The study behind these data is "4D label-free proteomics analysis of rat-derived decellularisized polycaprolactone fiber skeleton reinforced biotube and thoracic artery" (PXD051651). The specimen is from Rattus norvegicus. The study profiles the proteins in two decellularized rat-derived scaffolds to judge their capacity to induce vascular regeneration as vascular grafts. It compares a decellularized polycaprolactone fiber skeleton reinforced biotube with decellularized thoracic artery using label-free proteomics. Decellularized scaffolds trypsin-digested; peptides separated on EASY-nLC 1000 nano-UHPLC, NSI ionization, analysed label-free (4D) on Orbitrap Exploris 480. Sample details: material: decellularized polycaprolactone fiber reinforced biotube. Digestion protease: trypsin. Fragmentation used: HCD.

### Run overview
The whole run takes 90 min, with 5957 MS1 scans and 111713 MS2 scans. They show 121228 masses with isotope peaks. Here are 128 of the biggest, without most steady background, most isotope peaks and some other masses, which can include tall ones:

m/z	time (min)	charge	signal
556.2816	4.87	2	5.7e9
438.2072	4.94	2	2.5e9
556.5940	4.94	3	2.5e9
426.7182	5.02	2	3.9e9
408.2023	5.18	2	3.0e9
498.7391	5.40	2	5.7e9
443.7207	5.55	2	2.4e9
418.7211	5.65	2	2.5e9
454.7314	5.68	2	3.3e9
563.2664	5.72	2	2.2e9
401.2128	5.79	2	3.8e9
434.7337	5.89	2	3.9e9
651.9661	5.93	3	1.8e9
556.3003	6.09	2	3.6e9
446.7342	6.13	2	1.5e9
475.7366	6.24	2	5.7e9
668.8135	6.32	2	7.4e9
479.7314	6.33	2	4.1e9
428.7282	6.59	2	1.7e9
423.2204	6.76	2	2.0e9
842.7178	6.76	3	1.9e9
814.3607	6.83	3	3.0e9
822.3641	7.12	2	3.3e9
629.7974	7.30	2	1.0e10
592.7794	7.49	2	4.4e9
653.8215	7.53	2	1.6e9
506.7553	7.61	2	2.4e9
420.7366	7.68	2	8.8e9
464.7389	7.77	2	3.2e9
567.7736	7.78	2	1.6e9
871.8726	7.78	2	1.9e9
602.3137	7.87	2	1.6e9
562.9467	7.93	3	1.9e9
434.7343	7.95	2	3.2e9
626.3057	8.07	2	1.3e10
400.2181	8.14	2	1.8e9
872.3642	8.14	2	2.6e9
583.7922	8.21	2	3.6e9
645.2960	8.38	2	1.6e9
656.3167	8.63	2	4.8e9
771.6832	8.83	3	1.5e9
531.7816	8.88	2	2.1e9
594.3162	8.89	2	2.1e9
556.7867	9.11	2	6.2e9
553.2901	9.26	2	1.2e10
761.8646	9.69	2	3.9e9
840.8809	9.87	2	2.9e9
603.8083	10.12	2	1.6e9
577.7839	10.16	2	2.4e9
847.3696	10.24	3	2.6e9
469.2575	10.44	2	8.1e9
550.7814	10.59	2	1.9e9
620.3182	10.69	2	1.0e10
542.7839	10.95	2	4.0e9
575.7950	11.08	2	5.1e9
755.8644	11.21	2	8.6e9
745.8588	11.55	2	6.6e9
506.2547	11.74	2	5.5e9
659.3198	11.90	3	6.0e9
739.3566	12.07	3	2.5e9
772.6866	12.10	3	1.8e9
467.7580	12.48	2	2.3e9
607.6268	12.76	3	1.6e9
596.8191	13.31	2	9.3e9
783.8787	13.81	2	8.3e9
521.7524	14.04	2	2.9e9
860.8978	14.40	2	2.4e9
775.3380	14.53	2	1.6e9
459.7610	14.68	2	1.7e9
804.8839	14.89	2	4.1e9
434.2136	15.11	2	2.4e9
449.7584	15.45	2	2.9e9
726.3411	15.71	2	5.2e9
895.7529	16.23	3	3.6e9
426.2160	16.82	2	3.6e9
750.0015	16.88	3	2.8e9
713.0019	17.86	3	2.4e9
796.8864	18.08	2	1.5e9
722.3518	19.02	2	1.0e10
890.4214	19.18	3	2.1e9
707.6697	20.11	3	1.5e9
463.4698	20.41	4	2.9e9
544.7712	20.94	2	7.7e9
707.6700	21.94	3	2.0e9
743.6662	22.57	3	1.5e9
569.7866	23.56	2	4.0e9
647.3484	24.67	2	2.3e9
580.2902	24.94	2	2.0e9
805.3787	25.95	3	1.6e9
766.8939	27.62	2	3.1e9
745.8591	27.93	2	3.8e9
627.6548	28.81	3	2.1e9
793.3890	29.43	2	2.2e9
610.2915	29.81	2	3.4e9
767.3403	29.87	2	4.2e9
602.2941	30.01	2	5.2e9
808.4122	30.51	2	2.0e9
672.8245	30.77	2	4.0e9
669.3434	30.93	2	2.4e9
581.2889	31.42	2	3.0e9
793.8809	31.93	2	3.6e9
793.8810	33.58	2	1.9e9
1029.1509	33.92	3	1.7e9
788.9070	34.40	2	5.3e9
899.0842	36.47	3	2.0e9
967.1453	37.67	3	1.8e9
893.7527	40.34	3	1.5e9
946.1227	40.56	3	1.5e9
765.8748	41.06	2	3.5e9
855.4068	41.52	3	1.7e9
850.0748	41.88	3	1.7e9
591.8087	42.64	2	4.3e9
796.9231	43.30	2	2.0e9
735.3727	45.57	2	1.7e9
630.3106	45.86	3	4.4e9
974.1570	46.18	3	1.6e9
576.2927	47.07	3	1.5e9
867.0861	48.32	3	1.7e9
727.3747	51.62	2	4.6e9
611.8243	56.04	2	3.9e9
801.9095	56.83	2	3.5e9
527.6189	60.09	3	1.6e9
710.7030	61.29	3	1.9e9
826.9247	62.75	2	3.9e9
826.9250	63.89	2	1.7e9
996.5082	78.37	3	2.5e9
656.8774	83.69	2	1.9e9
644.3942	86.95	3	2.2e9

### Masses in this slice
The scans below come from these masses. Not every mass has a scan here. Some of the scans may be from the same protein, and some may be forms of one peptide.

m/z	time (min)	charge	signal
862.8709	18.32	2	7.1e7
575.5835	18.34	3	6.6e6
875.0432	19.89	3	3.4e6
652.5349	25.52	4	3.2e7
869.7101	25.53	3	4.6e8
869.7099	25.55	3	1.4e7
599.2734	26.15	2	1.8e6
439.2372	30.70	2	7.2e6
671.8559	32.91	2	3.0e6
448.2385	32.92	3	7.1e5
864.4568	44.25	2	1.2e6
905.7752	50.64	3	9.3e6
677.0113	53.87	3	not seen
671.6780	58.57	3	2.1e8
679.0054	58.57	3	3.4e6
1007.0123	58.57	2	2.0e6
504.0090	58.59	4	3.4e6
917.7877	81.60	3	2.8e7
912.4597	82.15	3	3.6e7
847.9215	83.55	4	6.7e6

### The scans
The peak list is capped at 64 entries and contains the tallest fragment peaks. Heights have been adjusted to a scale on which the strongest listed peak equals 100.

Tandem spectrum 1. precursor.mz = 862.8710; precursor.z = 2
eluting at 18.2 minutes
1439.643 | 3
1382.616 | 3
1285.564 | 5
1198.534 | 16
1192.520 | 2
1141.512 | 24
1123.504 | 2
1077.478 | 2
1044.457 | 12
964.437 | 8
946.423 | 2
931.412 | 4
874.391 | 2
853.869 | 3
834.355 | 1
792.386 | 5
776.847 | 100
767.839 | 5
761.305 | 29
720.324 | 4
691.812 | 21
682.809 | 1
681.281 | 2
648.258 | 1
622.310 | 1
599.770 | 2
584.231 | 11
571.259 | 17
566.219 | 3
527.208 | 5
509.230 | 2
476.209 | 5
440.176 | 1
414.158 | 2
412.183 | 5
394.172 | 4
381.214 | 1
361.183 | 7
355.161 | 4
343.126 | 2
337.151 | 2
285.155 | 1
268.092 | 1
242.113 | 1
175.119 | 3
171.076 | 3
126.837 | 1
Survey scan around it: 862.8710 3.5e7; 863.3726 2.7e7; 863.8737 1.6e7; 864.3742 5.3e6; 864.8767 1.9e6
Assignments:
175.12: y1 +R
361.18: y3 +GE
476.21: y4 +D
648.26: y6 +GD
761.31: y7 +P[+15.9949]
874.39: y8 +L
931.41: y9 +G
1044.46: y10 +P[+15.9949]
1141.51: y11 +P
571.26: y11++
1198.53: y12 +G
599.77: y12++
1285.56: y13 +S
1382.62: y14 +P
691.81: y14++
1439.64: y15 +G
720.32: y15++
776.85: y16++ +P[+15.9949]
834.36: y17++ +D
343.13: b4
440.18: b5 +P
527.21: b6 +S
584.23: b7 +G
681.28: b8 +P
964.44: b11 +P[+15.9949]GL
1077.48: b12 +P[+15.9949]
1123.50: y11-H2O
682.81: y14-H2O++
767.84: y16-H2O++
268.09: b3-H2O
566.22: b7-H2O
946.42: b11-H2O
412.18: a5
853.87: parent-H2O++
171.08: internal P[+15.9949]G
242.11: internal GPS
355.16: internal P[+15.9949]GPS
381.21: internal PP[+15.9949]GL
Candidate sequences: {"GDP[+15.9949]GPSGPP[+15.9949]GLP[+15.9949]GDDGER": "90%"}
Protein: Collagen alpha-1(V) chain (Col5a1, Q9JI03)

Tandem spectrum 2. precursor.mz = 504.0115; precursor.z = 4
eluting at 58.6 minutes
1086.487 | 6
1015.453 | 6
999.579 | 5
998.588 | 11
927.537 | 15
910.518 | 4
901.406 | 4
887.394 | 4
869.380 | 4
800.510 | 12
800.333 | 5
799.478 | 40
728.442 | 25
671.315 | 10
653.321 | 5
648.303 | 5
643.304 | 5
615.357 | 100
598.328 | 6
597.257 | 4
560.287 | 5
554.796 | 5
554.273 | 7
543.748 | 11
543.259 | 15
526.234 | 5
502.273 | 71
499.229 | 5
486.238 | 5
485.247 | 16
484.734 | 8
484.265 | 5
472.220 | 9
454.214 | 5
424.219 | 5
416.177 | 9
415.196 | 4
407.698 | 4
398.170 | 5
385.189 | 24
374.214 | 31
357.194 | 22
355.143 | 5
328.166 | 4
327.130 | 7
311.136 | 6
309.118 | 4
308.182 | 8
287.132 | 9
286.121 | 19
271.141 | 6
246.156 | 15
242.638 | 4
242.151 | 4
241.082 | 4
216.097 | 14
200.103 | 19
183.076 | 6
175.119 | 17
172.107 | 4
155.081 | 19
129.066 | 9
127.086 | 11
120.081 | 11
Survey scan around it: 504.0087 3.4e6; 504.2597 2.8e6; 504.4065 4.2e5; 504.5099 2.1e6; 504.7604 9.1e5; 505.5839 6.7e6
Assignments:
175.12: y1 +R
246.16: y2 +A
374.21: y3 +Q
502.27: y4 +Q
615.36: y5 +L
308.18: y5++
728.44: y6 +I
799.48: y7 +A
927.54: y8 +Q
155.08: b2 +GP
286.12: b3 +M
385.19: b4 +V
472.22: b5 +S
543.26: b6 +A
671.32: b7 +Q
887.39: b9 +ES
1015.45: b10 +Q
1086.49: b11 +A
484.27: y4-H2O
485.25: y4-NH3
598.33: y5-NH3
910.52: y8-NH3
454.21: b5-H2O
869.38: b9-H2O
127.09: a2
357.19: a4
172.11: internal AQ-CO
200.10: internal AQ
216.10: internal SQ
242.15: internal LQ
271.14: internal AQA
287.13: internal SAQ
328.17: internal PMV
415.20: internal SQAQ
416.18: internal SAQE
486.24: internal PMVSA
Candidate sequences: {"GPMVSAQESQAQAILQQAR": "99%"}
Protein: Collagen alpha-1(V) chain (Col5a1, Q9JI03)

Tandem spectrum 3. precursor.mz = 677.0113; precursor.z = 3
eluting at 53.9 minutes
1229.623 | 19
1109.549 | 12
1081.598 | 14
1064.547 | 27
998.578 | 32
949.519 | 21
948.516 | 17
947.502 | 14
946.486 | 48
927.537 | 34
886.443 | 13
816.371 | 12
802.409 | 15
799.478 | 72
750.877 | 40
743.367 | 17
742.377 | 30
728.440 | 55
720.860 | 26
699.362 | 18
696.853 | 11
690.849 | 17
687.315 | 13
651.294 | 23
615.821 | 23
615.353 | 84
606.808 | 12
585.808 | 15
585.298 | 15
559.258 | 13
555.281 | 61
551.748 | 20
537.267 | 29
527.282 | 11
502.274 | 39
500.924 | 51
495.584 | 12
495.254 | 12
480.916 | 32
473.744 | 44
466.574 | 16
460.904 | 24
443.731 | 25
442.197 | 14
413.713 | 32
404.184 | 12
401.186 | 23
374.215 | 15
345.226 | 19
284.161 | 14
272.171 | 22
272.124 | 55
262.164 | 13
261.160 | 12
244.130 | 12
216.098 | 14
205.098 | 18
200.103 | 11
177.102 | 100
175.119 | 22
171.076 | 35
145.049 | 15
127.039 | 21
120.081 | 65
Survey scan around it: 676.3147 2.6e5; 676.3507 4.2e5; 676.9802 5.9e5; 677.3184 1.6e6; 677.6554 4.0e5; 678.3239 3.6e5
Against scan 2, the neutral mass is about 16.00 Da heavier. Shared peaks include that scan's y1, y3, y4, y5, y6, y7 and y8. Shifted by that mass: scan 2's b4 to 401.19, b6 to 559.26, b7 to 687.32.
Assignments:
175.12: y1 +R
374.22: y3 +QA
502.27: y4 +Q
615.35: y5 +L
728.44: y6 +I
799.48: y7 +A
927.54: y8 +Q
998.58: y9 +A
401.19: b4
559.26: b6 +SA
687.32: b7 +Q
495.25: b6-CH4SO
Candidate sequences: {"GPM[+15.9949]VSAQESQAQAILQQAR": "99%"}
Protein: Collagen alpha-1(V) chain (Col5a1, Q9JI03)

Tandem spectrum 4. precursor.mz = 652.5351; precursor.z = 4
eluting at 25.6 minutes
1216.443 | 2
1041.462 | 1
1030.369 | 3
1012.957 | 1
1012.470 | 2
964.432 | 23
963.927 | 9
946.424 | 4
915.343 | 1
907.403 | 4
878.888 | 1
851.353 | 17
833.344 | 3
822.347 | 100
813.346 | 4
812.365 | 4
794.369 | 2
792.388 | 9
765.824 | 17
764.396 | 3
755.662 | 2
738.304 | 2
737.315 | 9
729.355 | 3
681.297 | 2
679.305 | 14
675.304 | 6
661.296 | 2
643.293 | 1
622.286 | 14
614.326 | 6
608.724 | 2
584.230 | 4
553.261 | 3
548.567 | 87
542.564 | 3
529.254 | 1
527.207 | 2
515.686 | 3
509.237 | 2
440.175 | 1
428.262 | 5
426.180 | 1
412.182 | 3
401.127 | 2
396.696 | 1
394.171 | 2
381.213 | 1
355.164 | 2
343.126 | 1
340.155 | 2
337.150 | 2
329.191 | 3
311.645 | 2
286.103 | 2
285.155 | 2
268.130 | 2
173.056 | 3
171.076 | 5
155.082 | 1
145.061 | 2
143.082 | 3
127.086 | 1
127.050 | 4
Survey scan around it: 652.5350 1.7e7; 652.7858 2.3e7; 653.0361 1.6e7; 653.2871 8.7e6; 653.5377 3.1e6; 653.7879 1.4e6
Compared with scan 1, the neutral mass is about 882.38 Da heavier. Shared peaks include scan 1's b4, b5, b6, b7 and b11.
Assignments:
329.19: y3 +GPR
428.26: y4 +V
614.33: y6 +GE
729.36: y7 +D
529.25: y10++ +RGD
622.29: y12++ +GE
737.32: y14++ +DD
765.82: y15++ +G
822.35: y16++ +P[+15.9949]
548.57: y16+++
878.89: y17++ +L
907.40: y18++ +G
963.93: y19++ +P[+15.9949]
675.30: y20+++ +P
755.66: y23+++ +PSG
812.37: y25+++ +P[+15.9949]G
173.06: b2 +GD
286.10: b3 +P[+15.9949]
343.13: b4 +G
440.18: b5 +P
527.21: b6 +S
584.23: b7 +G
851.35: b10 +PP[+15.9949]G
964.43: b11 +L
813.35: y16-H2O++
833.34: b10-H2O
946.42: b11-H2O
145.06: a2
412.18: a5
127.09: internal GP-CO
143.08: internal P[+15.9949]G-CO
155.08: internal GP
171.08: internal P[+15.9949]G
268.13: internal P[+15.9949]GP
355.16: internal P[+15.9949]GPS
381.21: internal PP[+15.9949]GL
509.24: internal P[+15.9949]GPSGP
Candidate sequences: {"GDP[+15.9949]GPSGPP[+15.9949]GLP[+15.9949]GDDGERGDDGEVGPR": "90%"}
Protein: Collagen alpha-1(V) chain (Col5a1, Q9JI03)

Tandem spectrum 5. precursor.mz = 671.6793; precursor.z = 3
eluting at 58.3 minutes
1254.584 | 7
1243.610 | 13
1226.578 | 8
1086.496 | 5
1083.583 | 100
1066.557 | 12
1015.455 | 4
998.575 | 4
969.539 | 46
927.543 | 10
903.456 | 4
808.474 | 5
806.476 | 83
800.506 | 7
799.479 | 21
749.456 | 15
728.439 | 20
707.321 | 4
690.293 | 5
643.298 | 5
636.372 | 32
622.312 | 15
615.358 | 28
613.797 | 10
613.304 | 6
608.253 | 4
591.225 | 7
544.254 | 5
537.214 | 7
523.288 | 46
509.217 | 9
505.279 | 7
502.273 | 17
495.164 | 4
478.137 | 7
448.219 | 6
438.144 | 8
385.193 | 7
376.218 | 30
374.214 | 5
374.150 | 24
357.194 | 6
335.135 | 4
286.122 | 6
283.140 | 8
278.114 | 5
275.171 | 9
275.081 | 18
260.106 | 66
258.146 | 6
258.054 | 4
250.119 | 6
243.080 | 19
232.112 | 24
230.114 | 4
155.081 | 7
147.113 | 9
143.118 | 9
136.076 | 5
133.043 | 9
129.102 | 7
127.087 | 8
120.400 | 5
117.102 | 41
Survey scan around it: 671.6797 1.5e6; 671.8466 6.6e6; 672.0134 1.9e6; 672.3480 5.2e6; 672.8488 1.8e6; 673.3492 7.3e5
Same neutral mass as scan 2, at another charge and at about the same time. The peaks in common include that scan's b10, b11, y3, y4, y5, y6, y7 and y8.
Assignments:
374.21: y3 +QAR
502.27: y4 +Q
615.36: y5 +L
728.44: y6 +I
799.48: y7 +A
927.54: y8 +Q
998.58: y9 +A
155.08: b2 +GP
286.12: b3 +M
385.19: b4 +V
1015.46: b10
1086.50: b11 +A
357.19: y3-NH3
127.09: a2
Candidate sequences: {"GPMVSAQESQAQAILQQAR": "99%"}
Protein: Collagen alpha-1(V) chain (Col5a1, Q9JI03)
Another precursor seems to contribute: VC[+57.0215]NYGLIFTQK [z=2] - y1 147.11, b2 260.11, y2 275.17, b3 374.15, y3 376.22, y4 523.29, b4 537.21, y5 636.37, b6 707.32, y6 749.46, y7 806.48, y8 969.54, y9 1083.58, y10 1243.61

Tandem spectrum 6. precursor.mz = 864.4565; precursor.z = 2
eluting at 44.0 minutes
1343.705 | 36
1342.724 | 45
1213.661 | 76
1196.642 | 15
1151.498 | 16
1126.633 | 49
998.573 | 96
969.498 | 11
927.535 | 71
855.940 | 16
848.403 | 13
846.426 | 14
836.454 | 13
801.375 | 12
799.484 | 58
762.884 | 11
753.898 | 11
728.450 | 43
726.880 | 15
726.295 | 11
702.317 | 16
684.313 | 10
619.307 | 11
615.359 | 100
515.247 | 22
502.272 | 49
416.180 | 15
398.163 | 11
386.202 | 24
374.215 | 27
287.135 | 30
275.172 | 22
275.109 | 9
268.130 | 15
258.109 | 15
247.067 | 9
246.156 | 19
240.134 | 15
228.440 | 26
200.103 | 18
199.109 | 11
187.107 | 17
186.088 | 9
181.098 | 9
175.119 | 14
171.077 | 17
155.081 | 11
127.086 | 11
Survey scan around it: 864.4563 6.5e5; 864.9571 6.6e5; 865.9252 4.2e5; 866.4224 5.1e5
Relative to scan 5, the neutral mass is about 285.12 Da lighter. Shared peaks include scan 5's y3, y4, y5, y6, y7, y8 and y9. Shifted by that mass: that scan's b11 to 801.38 (b8 here).
Assignments:
175.12: y1 +R
246.16: y2 +A
374.22: y3 +Q
502.27: y4 +Q
615.36: y5 +L
728.45: y6 +I
799.48: y7 +A
927.54: y8 +Q
998.57: y9 +A
1126.63: y10 +Q
1213.66: y11 +S
1342.72: y12 +E
187.11: b2 +VS
386.20: b4 +AQ
515.25: b5 +E
801.38: b8 +SQA
1196.64: y11-NH3
726.88: y13-H2O++
762.88: y14-NH3++
240.13: b3-H2O
855.94: parent-NH3++
200.10: internal AQ
258.11: internal QE
287.14: internal SAQ
416.18: internal SAQE
Candidate sequences: {"VSAQESQAQAILQQAR": "99%"}
Protein: Collagen alpha-1(V) chain (Col5a1, Q9JI03)

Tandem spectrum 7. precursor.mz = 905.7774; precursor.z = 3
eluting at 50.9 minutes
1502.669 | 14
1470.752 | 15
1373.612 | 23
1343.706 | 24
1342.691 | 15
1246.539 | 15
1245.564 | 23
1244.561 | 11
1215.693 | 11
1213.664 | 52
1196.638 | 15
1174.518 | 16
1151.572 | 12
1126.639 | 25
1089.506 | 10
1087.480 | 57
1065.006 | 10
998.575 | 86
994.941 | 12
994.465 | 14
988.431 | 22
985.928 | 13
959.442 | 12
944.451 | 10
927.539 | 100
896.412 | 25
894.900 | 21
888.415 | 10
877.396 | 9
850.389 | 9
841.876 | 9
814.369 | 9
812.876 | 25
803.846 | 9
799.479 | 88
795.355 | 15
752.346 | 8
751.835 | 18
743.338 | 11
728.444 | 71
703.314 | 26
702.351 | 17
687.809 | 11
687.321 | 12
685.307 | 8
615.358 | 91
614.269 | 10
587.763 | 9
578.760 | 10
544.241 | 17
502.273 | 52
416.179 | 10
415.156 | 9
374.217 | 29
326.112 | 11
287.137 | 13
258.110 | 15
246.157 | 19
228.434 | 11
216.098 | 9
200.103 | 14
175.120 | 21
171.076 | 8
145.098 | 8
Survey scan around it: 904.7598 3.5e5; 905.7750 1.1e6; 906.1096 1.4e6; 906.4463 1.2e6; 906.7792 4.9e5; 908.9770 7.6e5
Relative to scan 3, this peptide measures about 686.30 Da heavier. Shared peaks include that scan's y1, y3, y4, y5, y6, y7, y8 and y9. Shifted by that mass: scan 3's b4 to 1087.48 (b13 here), b6 to 1245.56 (b15 here), b7 to 1373.61 (b16 here).
Assignments:
175.12: y1 +R
246.16: y2 +A
374.22: y3 +Q
502.27: y4 +Q
615.36: y5 +L
728.44: y6 +I
799.48: y7 +A
927.54: y8 +Q
998.58: y9 +A
1126.64: y10 +Q
1213.66: y11 +S
1342.69: y12 +E
1470.75: y13 +Q
415.16: b6
988.43: b12
1087.48: b13 +V
544.24: b13++
1174.52: b14 +S
587.76: b14++
1245.56: b15 +A
1373.61: b16 +Q
687.32: b16++
1502.67: b17 +E
751.84: b17++
795.36: b18++ +S
894.90: b20++ +QA
1196.64: y11-NH3
326.11: b5-H2O
578.76: b14-H2O++
614.27: b15-H2O++
985.93: b22-NH3++
171.08: internal GP[+15.9949]
200.10: internal AQ
216.10: internal SQ
258.11: internal QE
287.14: internal SAQ
416.18: internal SAQE
Candidate sequences: {"GGGGDAGSKGP[+15.9949]MVSAQESQAQAILQQAR": "55%", "GGGGDAGSKGPM[+15.9949]VSAQESQAQAILQQAR": "40%"}
Same sequence; the site is what is uncertain.
Protein: Collagen alpha-1(V) chain (Col5a1, Q9JI03)

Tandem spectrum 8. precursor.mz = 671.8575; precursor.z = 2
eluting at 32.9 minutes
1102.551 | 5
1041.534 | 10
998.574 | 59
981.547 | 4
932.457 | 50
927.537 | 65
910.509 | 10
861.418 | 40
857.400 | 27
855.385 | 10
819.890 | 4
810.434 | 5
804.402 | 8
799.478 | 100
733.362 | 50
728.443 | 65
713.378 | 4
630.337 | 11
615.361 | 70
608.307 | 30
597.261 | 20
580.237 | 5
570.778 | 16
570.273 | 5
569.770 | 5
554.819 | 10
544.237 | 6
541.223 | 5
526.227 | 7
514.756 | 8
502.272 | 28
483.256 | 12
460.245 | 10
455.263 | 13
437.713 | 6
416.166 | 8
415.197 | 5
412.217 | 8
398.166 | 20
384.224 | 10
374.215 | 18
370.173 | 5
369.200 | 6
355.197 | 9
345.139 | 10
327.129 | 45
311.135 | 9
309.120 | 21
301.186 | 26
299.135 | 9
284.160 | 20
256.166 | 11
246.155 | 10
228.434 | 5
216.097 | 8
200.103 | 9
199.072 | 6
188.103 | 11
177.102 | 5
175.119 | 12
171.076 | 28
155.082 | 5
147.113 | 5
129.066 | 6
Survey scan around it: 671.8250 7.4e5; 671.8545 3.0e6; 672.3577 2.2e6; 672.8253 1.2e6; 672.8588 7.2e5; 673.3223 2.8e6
Against scan 6, this peptide measures about 385.20 Da lighter. The peaks in common include scan 6's y2, y3, y4, y5, y6, y7, y8 and y9.
Assignments:
175.12: y1 +R
246.16: y2 +A
374.22: y3 +Q
502.27: y4 +Q
615.36: y5 +L
728.44: y6 +I
799.48: y7 +A
927.54: y8 +Q
998.57: y9 +A
345.14: b3 +ESQ
544.24: b5 +AQ
910.51: y8-NH3
981.55: y9-NH3
199.07: b2-H2O
327.13: b3-H2O
398.17: b4-H2O
526.23: b5-H2O
597.26: b6-H2O
188.10: internal SQ-CO
200.10: internal QA
216.10: internal SQ
384.22: internal AQAI
415.20: internal SQAQ
Candidate sequences: {"ESQAQAILQQAR": "99%"}
Protein: Collagen alpha-1(V) chain (Col5a1, Q9JI03)

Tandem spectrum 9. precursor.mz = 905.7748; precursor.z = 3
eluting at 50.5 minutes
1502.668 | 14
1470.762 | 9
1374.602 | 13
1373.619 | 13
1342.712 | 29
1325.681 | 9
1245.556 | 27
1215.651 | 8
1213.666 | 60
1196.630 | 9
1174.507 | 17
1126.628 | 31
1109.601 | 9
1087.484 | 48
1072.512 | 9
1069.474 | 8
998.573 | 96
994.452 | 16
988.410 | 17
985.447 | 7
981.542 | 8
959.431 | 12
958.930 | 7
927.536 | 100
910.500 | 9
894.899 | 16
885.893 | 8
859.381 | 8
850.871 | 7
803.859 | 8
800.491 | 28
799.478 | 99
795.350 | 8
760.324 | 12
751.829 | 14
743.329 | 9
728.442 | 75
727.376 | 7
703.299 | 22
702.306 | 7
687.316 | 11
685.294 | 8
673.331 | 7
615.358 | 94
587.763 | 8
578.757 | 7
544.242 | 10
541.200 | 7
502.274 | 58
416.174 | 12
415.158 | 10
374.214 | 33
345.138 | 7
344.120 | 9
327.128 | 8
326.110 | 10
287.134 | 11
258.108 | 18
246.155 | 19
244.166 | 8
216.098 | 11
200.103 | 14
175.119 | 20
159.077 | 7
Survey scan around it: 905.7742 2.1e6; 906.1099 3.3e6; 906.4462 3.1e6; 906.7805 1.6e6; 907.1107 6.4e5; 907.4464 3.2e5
Relative to scan 3, the neutral mass is about 686.29 Da heavier. Shared peaks include scan 3's y1, y3, y4, y5, y6, y7, y8 and y9. Shifted by that mass: scan 3's b4 to 1087.48 (b13 here), b6 to 1245.56 (b15 here), b7 to 1373.62 (b16 here).
Assignments:
175.12: y1 +R
246.16: y2 +A
374.21: y3 +Q
502.27: y4 +Q
615.36: y5 +L
728.44: y6 +I
799.48: y7 +A
927.54: y8 +Q
998.57: y9 +A
1126.63: y10 +Q
1213.67: y11 +S
1342.71: y12 +E
1470.76: y13 +Q
344.12: b5
415.16: b6 +A
687.32: b9 +GSK
988.41: b12 +GP[+15.9949]M
1087.48: b13 +V
544.24: b13++
1174.51: b14 +S
587.76: b14++
1245.56: b15 +A
1373.62: b16 +Q
1502.67: b17 +E
751.83: b17++
795.35: b18++ +S
859.38: b19++ +Q
894.90: b20++ +A
958.93: b21++ +Q
994.45: b22++ +A
910.50: y8-NH3
981.54: y9-NH3
1109.60: y10-NH3
1196.63: y11-NH3
1325.68: y12-NH3
727.38: y13-NH3++
326.11: b5-H2O
541.20: b8-H2O
1069.47: b13-H2O
578.76: b14-H2O++
743.33: b17-NH3++
850.87: b19-NH3++
885.89: b20-H2O++
985.45: b22-H2O++
159.08: internal SA
200.10: internal AQ
216.10: internal SQ
258.11: internal QE
287.13: internal SAQ
327.13: internal QES-H2O
345.14: internal QES
959.43: b21++ iso1
Candidate sequences: {"GGGGDAGSKGP[+15.9949]MVSAQESQAQAILQQAR": "70%", "GGGGDAGSKGPM[+15.9949]VSAQESQAQAILQQAR": "30%"}
Same sequence; the site is what is uncertain.
Protein: Collagen alpha-1(V) chain (Col5a1, Q9JI03)

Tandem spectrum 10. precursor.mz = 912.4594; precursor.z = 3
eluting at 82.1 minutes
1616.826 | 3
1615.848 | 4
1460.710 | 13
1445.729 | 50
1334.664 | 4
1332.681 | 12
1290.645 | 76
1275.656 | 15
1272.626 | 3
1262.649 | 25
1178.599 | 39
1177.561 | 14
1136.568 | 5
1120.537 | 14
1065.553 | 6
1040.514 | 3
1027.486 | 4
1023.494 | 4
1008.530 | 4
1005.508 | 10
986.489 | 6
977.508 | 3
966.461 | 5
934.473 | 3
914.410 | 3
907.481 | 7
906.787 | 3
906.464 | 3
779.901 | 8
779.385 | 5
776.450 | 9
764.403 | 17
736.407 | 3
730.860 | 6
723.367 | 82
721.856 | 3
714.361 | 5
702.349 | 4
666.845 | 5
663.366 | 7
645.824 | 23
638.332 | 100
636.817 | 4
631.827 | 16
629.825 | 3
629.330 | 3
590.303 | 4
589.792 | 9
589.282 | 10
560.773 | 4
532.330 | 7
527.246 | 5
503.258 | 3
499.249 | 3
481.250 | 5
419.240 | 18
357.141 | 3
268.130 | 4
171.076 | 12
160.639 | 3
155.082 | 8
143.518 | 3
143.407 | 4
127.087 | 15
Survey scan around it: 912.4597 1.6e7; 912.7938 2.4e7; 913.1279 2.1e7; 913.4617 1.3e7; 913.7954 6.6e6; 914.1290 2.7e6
Assignments:
419.24: y3 +PFR
532.33: y4 +L
663.37: y5 +M
776.45: y6 +L
907.48: y7 +M
1008.53: y8 +T
1065.55: y9 +G
1178.60: y10 +P[+15.9949]
1275.66: y11 +P
638.33: y11++
1332.68: y12 +G
666.85: y12++
1445.73: y13 +P[+15.9949]
723.37: y13++
779.90: y14++ +L
1615.85: y15 +G
986.49: y19++
155.08: b2 +GP
268.13: b3 +P[+15.9949]
481.25: b5 +GR
764.40: b8 +P[+15.9949]GL
934.47: b10 +P[+15.9949]G
1005.51: b11 +A
503.26: b11++
1120.54: b12 +D
560.77: b12++
1177.56: b13 +G
589.28: b13++
1290.65: b14 +L
645.82: b14++
702.35: b15++ +P[+15.9949]
1460.71: b16 +G
730.86: b16++
779.39: b17++ +P
629.33: y11-H2O++
629.83: y11-NH3++
714.36: y13-H2O++
1272.63: b14-H2O
636.82: b14-H2O++
721.86: b16-H2O++
127.09: a2
736.41: a8
1262.65: a14
906.46: parent-H2O+++
906.79: parent-NH3+++
171.08: internal P[+15.9949]G
357.14: internal P[+15.9949]GAD
527.25: internal P[+15.9949]GADGL
Candidate sequences: {"GPP[+15.9949]GRP[+15.9949]GLP[+15.9949]GADGLP[+15.9949]GPP[+15.9949]GTMLMLPFR": "70%", "GP[+15.9949]PGRP[+15.9949]GLP[+15.9949]GADGLP[+15.9949]GPP[+15.9949]GTMLMLPFR": "5%"}
Same sequence; the site is what is uncertain.
Protein: Collagen alpha-1(V) chain (Col5a1, Q9JI03) (or a close relative), if the peptide is right

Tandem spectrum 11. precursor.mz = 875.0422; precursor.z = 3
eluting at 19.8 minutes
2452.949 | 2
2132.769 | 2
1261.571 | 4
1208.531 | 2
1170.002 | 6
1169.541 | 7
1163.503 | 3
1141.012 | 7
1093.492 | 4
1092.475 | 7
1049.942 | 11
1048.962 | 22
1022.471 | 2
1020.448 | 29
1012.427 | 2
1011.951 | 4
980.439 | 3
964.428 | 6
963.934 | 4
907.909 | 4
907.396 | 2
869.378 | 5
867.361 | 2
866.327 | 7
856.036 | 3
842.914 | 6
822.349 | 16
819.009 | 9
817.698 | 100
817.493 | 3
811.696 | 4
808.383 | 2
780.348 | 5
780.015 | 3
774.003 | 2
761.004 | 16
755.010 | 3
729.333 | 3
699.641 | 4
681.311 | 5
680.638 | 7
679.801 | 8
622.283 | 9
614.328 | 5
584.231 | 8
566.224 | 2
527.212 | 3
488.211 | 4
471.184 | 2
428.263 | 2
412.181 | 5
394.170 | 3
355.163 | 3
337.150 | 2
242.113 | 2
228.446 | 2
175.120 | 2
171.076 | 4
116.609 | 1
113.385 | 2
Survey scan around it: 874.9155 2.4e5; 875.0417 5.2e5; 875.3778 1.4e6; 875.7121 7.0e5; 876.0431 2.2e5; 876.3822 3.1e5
Against scan 4, the neutral mass is about 15.99 Da heavier. Shared peaks include scan 4's b6, b7, y4, y6, y12++, y16++, y18++ and y19++. Moved by the same mass, divided by the ion's charge: scan 4's b10 to 867.36, b11 to 980.44, y25+++ to 817.70.
Assignments:
175.12: y1 +R
428.26: y4 +VGP
614.33: y6 +GE
622.28: y12++
679.80: y13++ +D
822.35: y16++ +P[+15.9949]GD
907.40: y18++ +GL
963.93: y19++ +P[+15.9949]
1020.45: y20++ +P[+15.9949]
1048.96: y21++ +G
1092.48: y22++ +S
1141.01: y23++ +P
780.02: y24+++ +G
817.70: y25+++ +P[+15.9949]
856.04: y26+++ +D
527.21: b6
584.23: b7 +G
867.36: b10 +P[+15.9949]P[+15.9949]G
980.44: b11 +L
1093.49: b12 +P[+15.9949]
1169.54: y11-NH3
1011.95: y20-NH3++
566.22: b7-H2O
869.38: parent-NH3+++
242.11: internal GPS
355.16: internal P[+15.9949]GPS
412.18: internal P[+15.9949]GPSG
780.35: y24+++ iso1
964.43: y19++ iso1
Candidate sequences: {"GDP[+15.9949]GPSGP[+15.9949]P[+15.9949]GLP[+15.9949]GDDGERGDDGEVGPR": "70%"}
Protein: Collagen alpha-1(V) chain (Col5a1, Q9JI03), if the peptide is right

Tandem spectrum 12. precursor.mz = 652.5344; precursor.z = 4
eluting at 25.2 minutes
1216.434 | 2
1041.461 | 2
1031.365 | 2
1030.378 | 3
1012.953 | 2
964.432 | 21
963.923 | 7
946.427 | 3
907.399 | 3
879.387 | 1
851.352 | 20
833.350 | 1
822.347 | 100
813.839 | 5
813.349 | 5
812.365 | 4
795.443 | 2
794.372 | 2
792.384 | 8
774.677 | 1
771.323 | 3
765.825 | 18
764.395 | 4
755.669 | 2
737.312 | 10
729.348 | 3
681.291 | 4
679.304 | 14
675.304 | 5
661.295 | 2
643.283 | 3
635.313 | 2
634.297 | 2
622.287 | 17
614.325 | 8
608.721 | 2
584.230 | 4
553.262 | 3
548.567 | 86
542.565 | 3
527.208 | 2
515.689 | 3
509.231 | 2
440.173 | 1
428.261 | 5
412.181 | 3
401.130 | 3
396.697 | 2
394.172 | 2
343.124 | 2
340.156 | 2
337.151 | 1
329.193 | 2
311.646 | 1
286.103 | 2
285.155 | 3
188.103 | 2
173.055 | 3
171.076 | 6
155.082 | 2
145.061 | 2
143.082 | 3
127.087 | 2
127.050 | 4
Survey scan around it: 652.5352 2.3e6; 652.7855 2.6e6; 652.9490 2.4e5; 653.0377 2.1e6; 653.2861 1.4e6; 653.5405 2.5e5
Same precursor as scan 4 and at about the same time. Recurring here: that scan's y15++, y16++, y16+++, y18++, y19++, y20+++, y23+++ and y25+++.
Assignments:
329.19: y3 +GPR
428.26: y4 +V
614.33: y6 +GE
729.35: y7 +D
622.29: y12++
737.31: y14++ +DD
765.83: y15++ +G
822.35: y16++ +P[+15.9949]
548.57: y16+++
907.40: y18++ +GL
963.92: y19++ +P[+15.9949]
675.30: y20+++ +P
755.67: y23+++ +PSG
774.68: y24+++ +G
812.37: y25+++ +P[+15.9949]
173.06: b2 +GD
286.10: b3 +P[+15.9949]
343.12: b4 +G
440.17: b5 +P
527.21: b6 +S
584.23: b7 +G
851.35: b10 +PP[+15.9949]G
964.43: b11 +L
813.35: y16-H2O++
813.84: y16-NH3++
946.43: b11-H2O
145.06: a2
412.18: a5
127.09: internal GP-CO
143.08: internal P[+15.9949]G-CO
155.08: internal GP
171.08: internal P[+15.9949]G
401.13: internal P[+15.9949]GDD
509.23: internal P[+15.9949]GPSGP
Candidate sequences: {"GDP[+15.9949]GPSGPP[+15.9949]GLP[+15.9949]GDDGERGDDGEVGPR": "75%"}
Protein: Collagen alpha-1(V) chain (Col5a1, Q9JI03), if the peptide is right

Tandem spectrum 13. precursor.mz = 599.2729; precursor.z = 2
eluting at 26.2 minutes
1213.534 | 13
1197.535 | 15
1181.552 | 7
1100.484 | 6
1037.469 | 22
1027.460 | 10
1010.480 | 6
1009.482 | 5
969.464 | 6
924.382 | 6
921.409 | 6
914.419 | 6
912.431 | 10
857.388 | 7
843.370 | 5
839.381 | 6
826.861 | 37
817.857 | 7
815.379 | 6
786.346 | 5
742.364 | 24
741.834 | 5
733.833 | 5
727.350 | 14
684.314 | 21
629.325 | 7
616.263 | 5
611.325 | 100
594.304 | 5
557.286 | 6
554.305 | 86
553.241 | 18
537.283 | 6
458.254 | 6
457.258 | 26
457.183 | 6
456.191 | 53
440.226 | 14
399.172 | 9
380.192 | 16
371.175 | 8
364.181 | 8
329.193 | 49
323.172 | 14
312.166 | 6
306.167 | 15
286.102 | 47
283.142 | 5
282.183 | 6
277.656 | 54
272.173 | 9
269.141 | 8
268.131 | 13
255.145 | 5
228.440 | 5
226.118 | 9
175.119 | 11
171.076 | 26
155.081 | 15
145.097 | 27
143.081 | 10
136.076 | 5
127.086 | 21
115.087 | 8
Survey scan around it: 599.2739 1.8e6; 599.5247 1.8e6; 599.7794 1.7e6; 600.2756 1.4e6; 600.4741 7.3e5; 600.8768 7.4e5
Assignments:
175.12: y1 +R
272.17: y2 +P
329.19: y3 +G
457.26: y4 +Q
554.31: y5 +P
611.33: y6 +G
306.17: y6++
742.36: y7 +M
857.39: y8 +D
914.42: y9 +G
255.15: y2-NH3
312.17: y3-NH3
440.23: y4-NH3
537.28: y5-NH3
594.30: y6-NH3
839.38: y8-H2O
1197.54: parent
283.14: internal GPQ
380.19: internal PQGP
Candidate sequences: {"GEPGDMGPQGPR": "90%"}
Protein: Collagen alpha-1(V) chain (Col5a1, Q9JI03)

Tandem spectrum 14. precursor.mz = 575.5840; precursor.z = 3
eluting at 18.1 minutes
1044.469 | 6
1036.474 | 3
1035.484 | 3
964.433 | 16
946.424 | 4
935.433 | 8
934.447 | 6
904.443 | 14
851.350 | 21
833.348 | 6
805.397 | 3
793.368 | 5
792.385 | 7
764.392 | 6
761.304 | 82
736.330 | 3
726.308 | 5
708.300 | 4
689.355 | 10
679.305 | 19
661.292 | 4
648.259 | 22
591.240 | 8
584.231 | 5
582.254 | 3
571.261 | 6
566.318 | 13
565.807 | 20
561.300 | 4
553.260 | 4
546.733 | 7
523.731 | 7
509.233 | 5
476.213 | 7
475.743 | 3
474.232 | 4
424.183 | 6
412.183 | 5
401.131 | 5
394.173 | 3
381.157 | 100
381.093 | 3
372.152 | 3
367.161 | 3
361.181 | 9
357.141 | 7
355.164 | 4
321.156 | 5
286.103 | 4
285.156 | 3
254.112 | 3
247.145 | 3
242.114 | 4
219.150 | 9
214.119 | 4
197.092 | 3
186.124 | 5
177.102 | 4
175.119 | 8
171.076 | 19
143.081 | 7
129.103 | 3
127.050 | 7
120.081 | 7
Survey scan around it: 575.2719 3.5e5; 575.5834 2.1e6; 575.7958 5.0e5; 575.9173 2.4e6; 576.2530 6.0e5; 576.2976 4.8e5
The same neutral mass as scan 1, in a different charge state and at about the same time. The peaks in common include scan 1's b11, y1, y3, y4, y6, y7, y10 and y11++.
Assignments:
175.12: y1 +R
361.18: y3 +GE
476.21: y4 +D
591.24: y5 +D
648.26: y6 +G
761.30: y7 +P[+15.9949]
381.16: y7++
1044.47: y10 +P[+15.9949]GL
571.26: y11++ +P
286.10: b3 +GDP[+15.9949]
584.23: b7
851.35: b10 +PP[+15.9949]G
964.43: b11 +L
372.15: y7-H2O++
833.35: b10-H2O
946.42: b11-H2O
143.08: internal P[+15.9949]G-CO
171.08: internal P[+15.9949]G
242.11: internal GPS
355.16: internal P[+15.9949]GPS
401.13: internal P[+15.9949]GDD
412.18: internal P[+15.9949]GPSG
509.23: internal P[+15.9949]GPSGP
Candidate sequences: {"GDP[+15.9949]GPSGPP[+15.9949]GLP[+15.9949]GDDGER": "70%"}
Protein: Collagen alpha-1(V) chain (Col5a1, Q9JI03), if the peptide is right

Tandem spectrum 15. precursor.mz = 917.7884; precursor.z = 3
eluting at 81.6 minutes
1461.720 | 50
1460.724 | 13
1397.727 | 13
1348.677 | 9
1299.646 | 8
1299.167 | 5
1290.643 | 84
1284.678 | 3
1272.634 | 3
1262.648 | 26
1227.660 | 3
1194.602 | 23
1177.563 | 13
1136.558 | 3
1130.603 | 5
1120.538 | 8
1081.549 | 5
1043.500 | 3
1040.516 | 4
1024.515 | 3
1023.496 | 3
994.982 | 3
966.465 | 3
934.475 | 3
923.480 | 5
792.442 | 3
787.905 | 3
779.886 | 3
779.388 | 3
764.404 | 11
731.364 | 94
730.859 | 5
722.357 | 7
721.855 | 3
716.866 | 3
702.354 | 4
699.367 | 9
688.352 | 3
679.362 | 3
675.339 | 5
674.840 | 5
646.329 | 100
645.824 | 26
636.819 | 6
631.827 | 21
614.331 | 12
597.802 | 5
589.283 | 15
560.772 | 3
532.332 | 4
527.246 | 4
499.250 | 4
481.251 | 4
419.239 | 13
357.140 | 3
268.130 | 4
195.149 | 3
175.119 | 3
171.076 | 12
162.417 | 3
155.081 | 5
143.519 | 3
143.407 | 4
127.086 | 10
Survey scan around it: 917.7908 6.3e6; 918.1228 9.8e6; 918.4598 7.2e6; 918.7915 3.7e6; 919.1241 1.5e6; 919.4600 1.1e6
Assignments:
175.12: y1 +R
419.24: y3 +PF
679.36: y5 +M[+15.9949]L
792.44: y6 +L
923.48: y7 +M
1081.55: y9 +GT
1194.60: y10 +P[+15.9949]
597.80: y10++
646.33: y11++ +P
1348.68: y12 +G
674.84: y12++
1461.72: y13 +P[+15.9949]
731.36: y13++
787.91: y14++ +L
155.08: b2 +GP
268.13: b3 +P[+15.9949]
481.25: b5 +GR
764.40: b8 +P[+15.9949]GL
934.48: b10 +P[+15.9949]G
1120.54: b12 +AD
560.77: b12++
1177.56: b13 +G
589.28: b13++
1290.64: b14 +L
645.82: b14++
702.35: b15++ +P[+15.9949]
1460.72: b16 +G
730.86: b16++
779.39: b17++ +P
1130.60: y10-CH4SO
1227.66: y11-CH4SO
614.33: y11-CH4SO++
1284.68: y12-CH4SO
1397.73: y13-CH4SO
699.37: y13-CH4SO++
1272.63: b14-H2O
636.82: b14-H2O++
721.86: b16-H2O++
127.09: a2
1262.65: a14
171.08: internal P[+15.9949]G
357.14: internal P[+15.9949]GAD
527.25: internal P[+15.9949]GADGL
675.34: y12++ iso1
779.89: b17++ iso1
Candidate sequences: {"GPP[+15.9949]GRP[+15.9949]GLP[+15.9949]GADGLP[+15.9949]GPP[+15.9949]GTMLM[+15.9949]LPFR": "65%", "GP[+15.9949]PGRP[+15.9949]GLP[+15.9949]GADGLP[+15.9949]GPP[+15.9949]GTMLM[+15.9949]LPFR": "5%"}
Same sequence; the site is what is uncertain.
Protein: Collagen alpha-1(V) chain (Col5a1, Q9JI03) (or a close relative), if the peptide is right

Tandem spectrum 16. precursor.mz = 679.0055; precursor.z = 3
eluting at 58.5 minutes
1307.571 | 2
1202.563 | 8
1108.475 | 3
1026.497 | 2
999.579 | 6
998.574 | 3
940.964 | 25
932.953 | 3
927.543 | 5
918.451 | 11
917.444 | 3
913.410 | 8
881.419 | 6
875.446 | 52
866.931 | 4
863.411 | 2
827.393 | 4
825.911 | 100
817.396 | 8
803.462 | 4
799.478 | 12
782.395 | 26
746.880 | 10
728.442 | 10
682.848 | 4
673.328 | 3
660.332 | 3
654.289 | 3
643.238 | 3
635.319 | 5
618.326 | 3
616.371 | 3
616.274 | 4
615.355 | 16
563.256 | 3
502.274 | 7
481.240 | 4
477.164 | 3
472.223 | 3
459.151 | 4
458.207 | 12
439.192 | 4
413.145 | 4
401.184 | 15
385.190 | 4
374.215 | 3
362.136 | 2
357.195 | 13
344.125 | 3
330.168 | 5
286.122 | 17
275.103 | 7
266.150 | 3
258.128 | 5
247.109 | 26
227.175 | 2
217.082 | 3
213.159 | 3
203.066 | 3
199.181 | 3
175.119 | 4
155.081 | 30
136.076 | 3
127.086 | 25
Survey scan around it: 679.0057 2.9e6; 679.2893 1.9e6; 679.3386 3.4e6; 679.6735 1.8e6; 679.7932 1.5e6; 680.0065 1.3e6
Against scan 2, the neutral mass is about 21.98 Da heavier. Recurring here: scan 2's b5, y1, y3, y4, y5, y6, y7 and y8. Shifted by that mass: that scan's b11 to 1108.48.
Assignments:
175.12: y1 +R
374.22: y3 +QA
502.27: y4 +Q
615.36: y5 +L
728.44: y6 +I
799.48: y7 +A
927.54: y8 +Q
998.57: y9 +A
682.85: y12++ +E[+21.9819]SQ
746.88: y13++ +Q
782.40: y14++ +A
825.91: y15++ +S
875.45: y16++ +V
940.96: y17++ +M
155.08: b2 +GP
286.12: b3 +M
385.19: b4 +V
472.22: b5 +S
1108.48: b11
1307.57: b13 +QA
817.40: y15-NH3++
866.93: y16-NH3++
654.29: b7-NH3
127.09: a2
258.13: a3
357.20: a4
673.33: parent-NH3+++
199.18: internal IL-CO
227.18: internal IL
Candidate sequences: {"GPMVSAQESQAQAILQQAR, carrying a sodium ion in place of a proton (+21.982 Da) at an undetermined site": "90%"}
Protein: Collagen alpha-1(V) chain (Col5a1, Q9JI03)

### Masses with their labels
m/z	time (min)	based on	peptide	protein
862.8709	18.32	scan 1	GDP[+15.9949]GPSGPP[+15.9949]GLP[+15.9949]GDDGER	Col5a1
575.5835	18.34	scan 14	GDP[+15.9949]GPSGPP[+15.9949]GLP[+15.9949]GDDGER (uncertain)	Col5a1, if the peptide is right
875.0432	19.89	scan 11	GDP[+15.9949]GPSGP[+15.9949]P[+15.9949]GLP[+15.9949]GDDGERGDDGEVGPR (uncertain)	Col5a1, if the peptide is right
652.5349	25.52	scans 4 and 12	GDP[+15.9949]GPSGPP[+15.9949]GLP[+15.9949]GDDGERGDDGEVGPR	Col5a1
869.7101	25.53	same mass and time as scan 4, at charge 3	GDP[+15.9949]GPSGPP[+15.9949]GLP[+15.9949]GDDGERGDDGEVGPR	Col5a1
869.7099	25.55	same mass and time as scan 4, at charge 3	GDP[+15.9949]GPSGPP[+15.9949]GLP[+15.9949]GDDGERGDDGEVGPR	Col5a1
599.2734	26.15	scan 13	GEPGDMGPQGPR	Col5a1
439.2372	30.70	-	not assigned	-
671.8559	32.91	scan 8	ESQAQAILQQAR	Col5a1
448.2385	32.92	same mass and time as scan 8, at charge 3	ESQAQAILQQAR	Col5a1
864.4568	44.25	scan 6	VSAQESQAQAILQQAR	Col5a1
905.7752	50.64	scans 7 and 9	GGGGDAGSKGP[+15.9949]MVSAQESQAQAILQQAR (site uncertain)	Col5a1
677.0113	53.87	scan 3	GPM[+15.9949]VSAQESQAQAILQQAR	Col5a1
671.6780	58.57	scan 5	GPMVSAQESQAQAILQQAR	Col5a1
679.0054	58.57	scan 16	GPMVSAQESQAQAILQQAR plus a sodium ion in place of a proton (+21.982 Da), site not determined	Col5a1
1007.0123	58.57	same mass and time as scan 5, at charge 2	GPMVSAQESQAQAILQQAR	Col5a1
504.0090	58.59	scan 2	GPMVSAQESQAQAILQQAR	Col5a1
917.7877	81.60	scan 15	GPP[+15.9949]GRP[+15.9949]GLP[+15.9949]GADGLP[+15.9949]GPP[+15.9949]GTMLM[+15.9949]LPFR (uncertain)	Col5a1 (or a close relative), if the peptide is right
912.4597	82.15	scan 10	GPP[+15.9949]GRP[+15.9949]GLP[+15.9949]GADGLP[+15.9949]GPP[+15.9949]GTMLMLPFR (uncertain)	Col5a1 (or a close relative), if the peptide is right
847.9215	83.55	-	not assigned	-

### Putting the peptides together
- Scans 1, 2, 3, 4, 5, 6, 7, 8, 9, 13 and 16: 7 peptides of Collagen alpha-1(V) chain (Col5a1, Q9JI03). These scans cover residues 529-556, 585-596 and 648-674 of its 1840 residues. Scans 10, 11, 12, 14 and 15 may belong here too.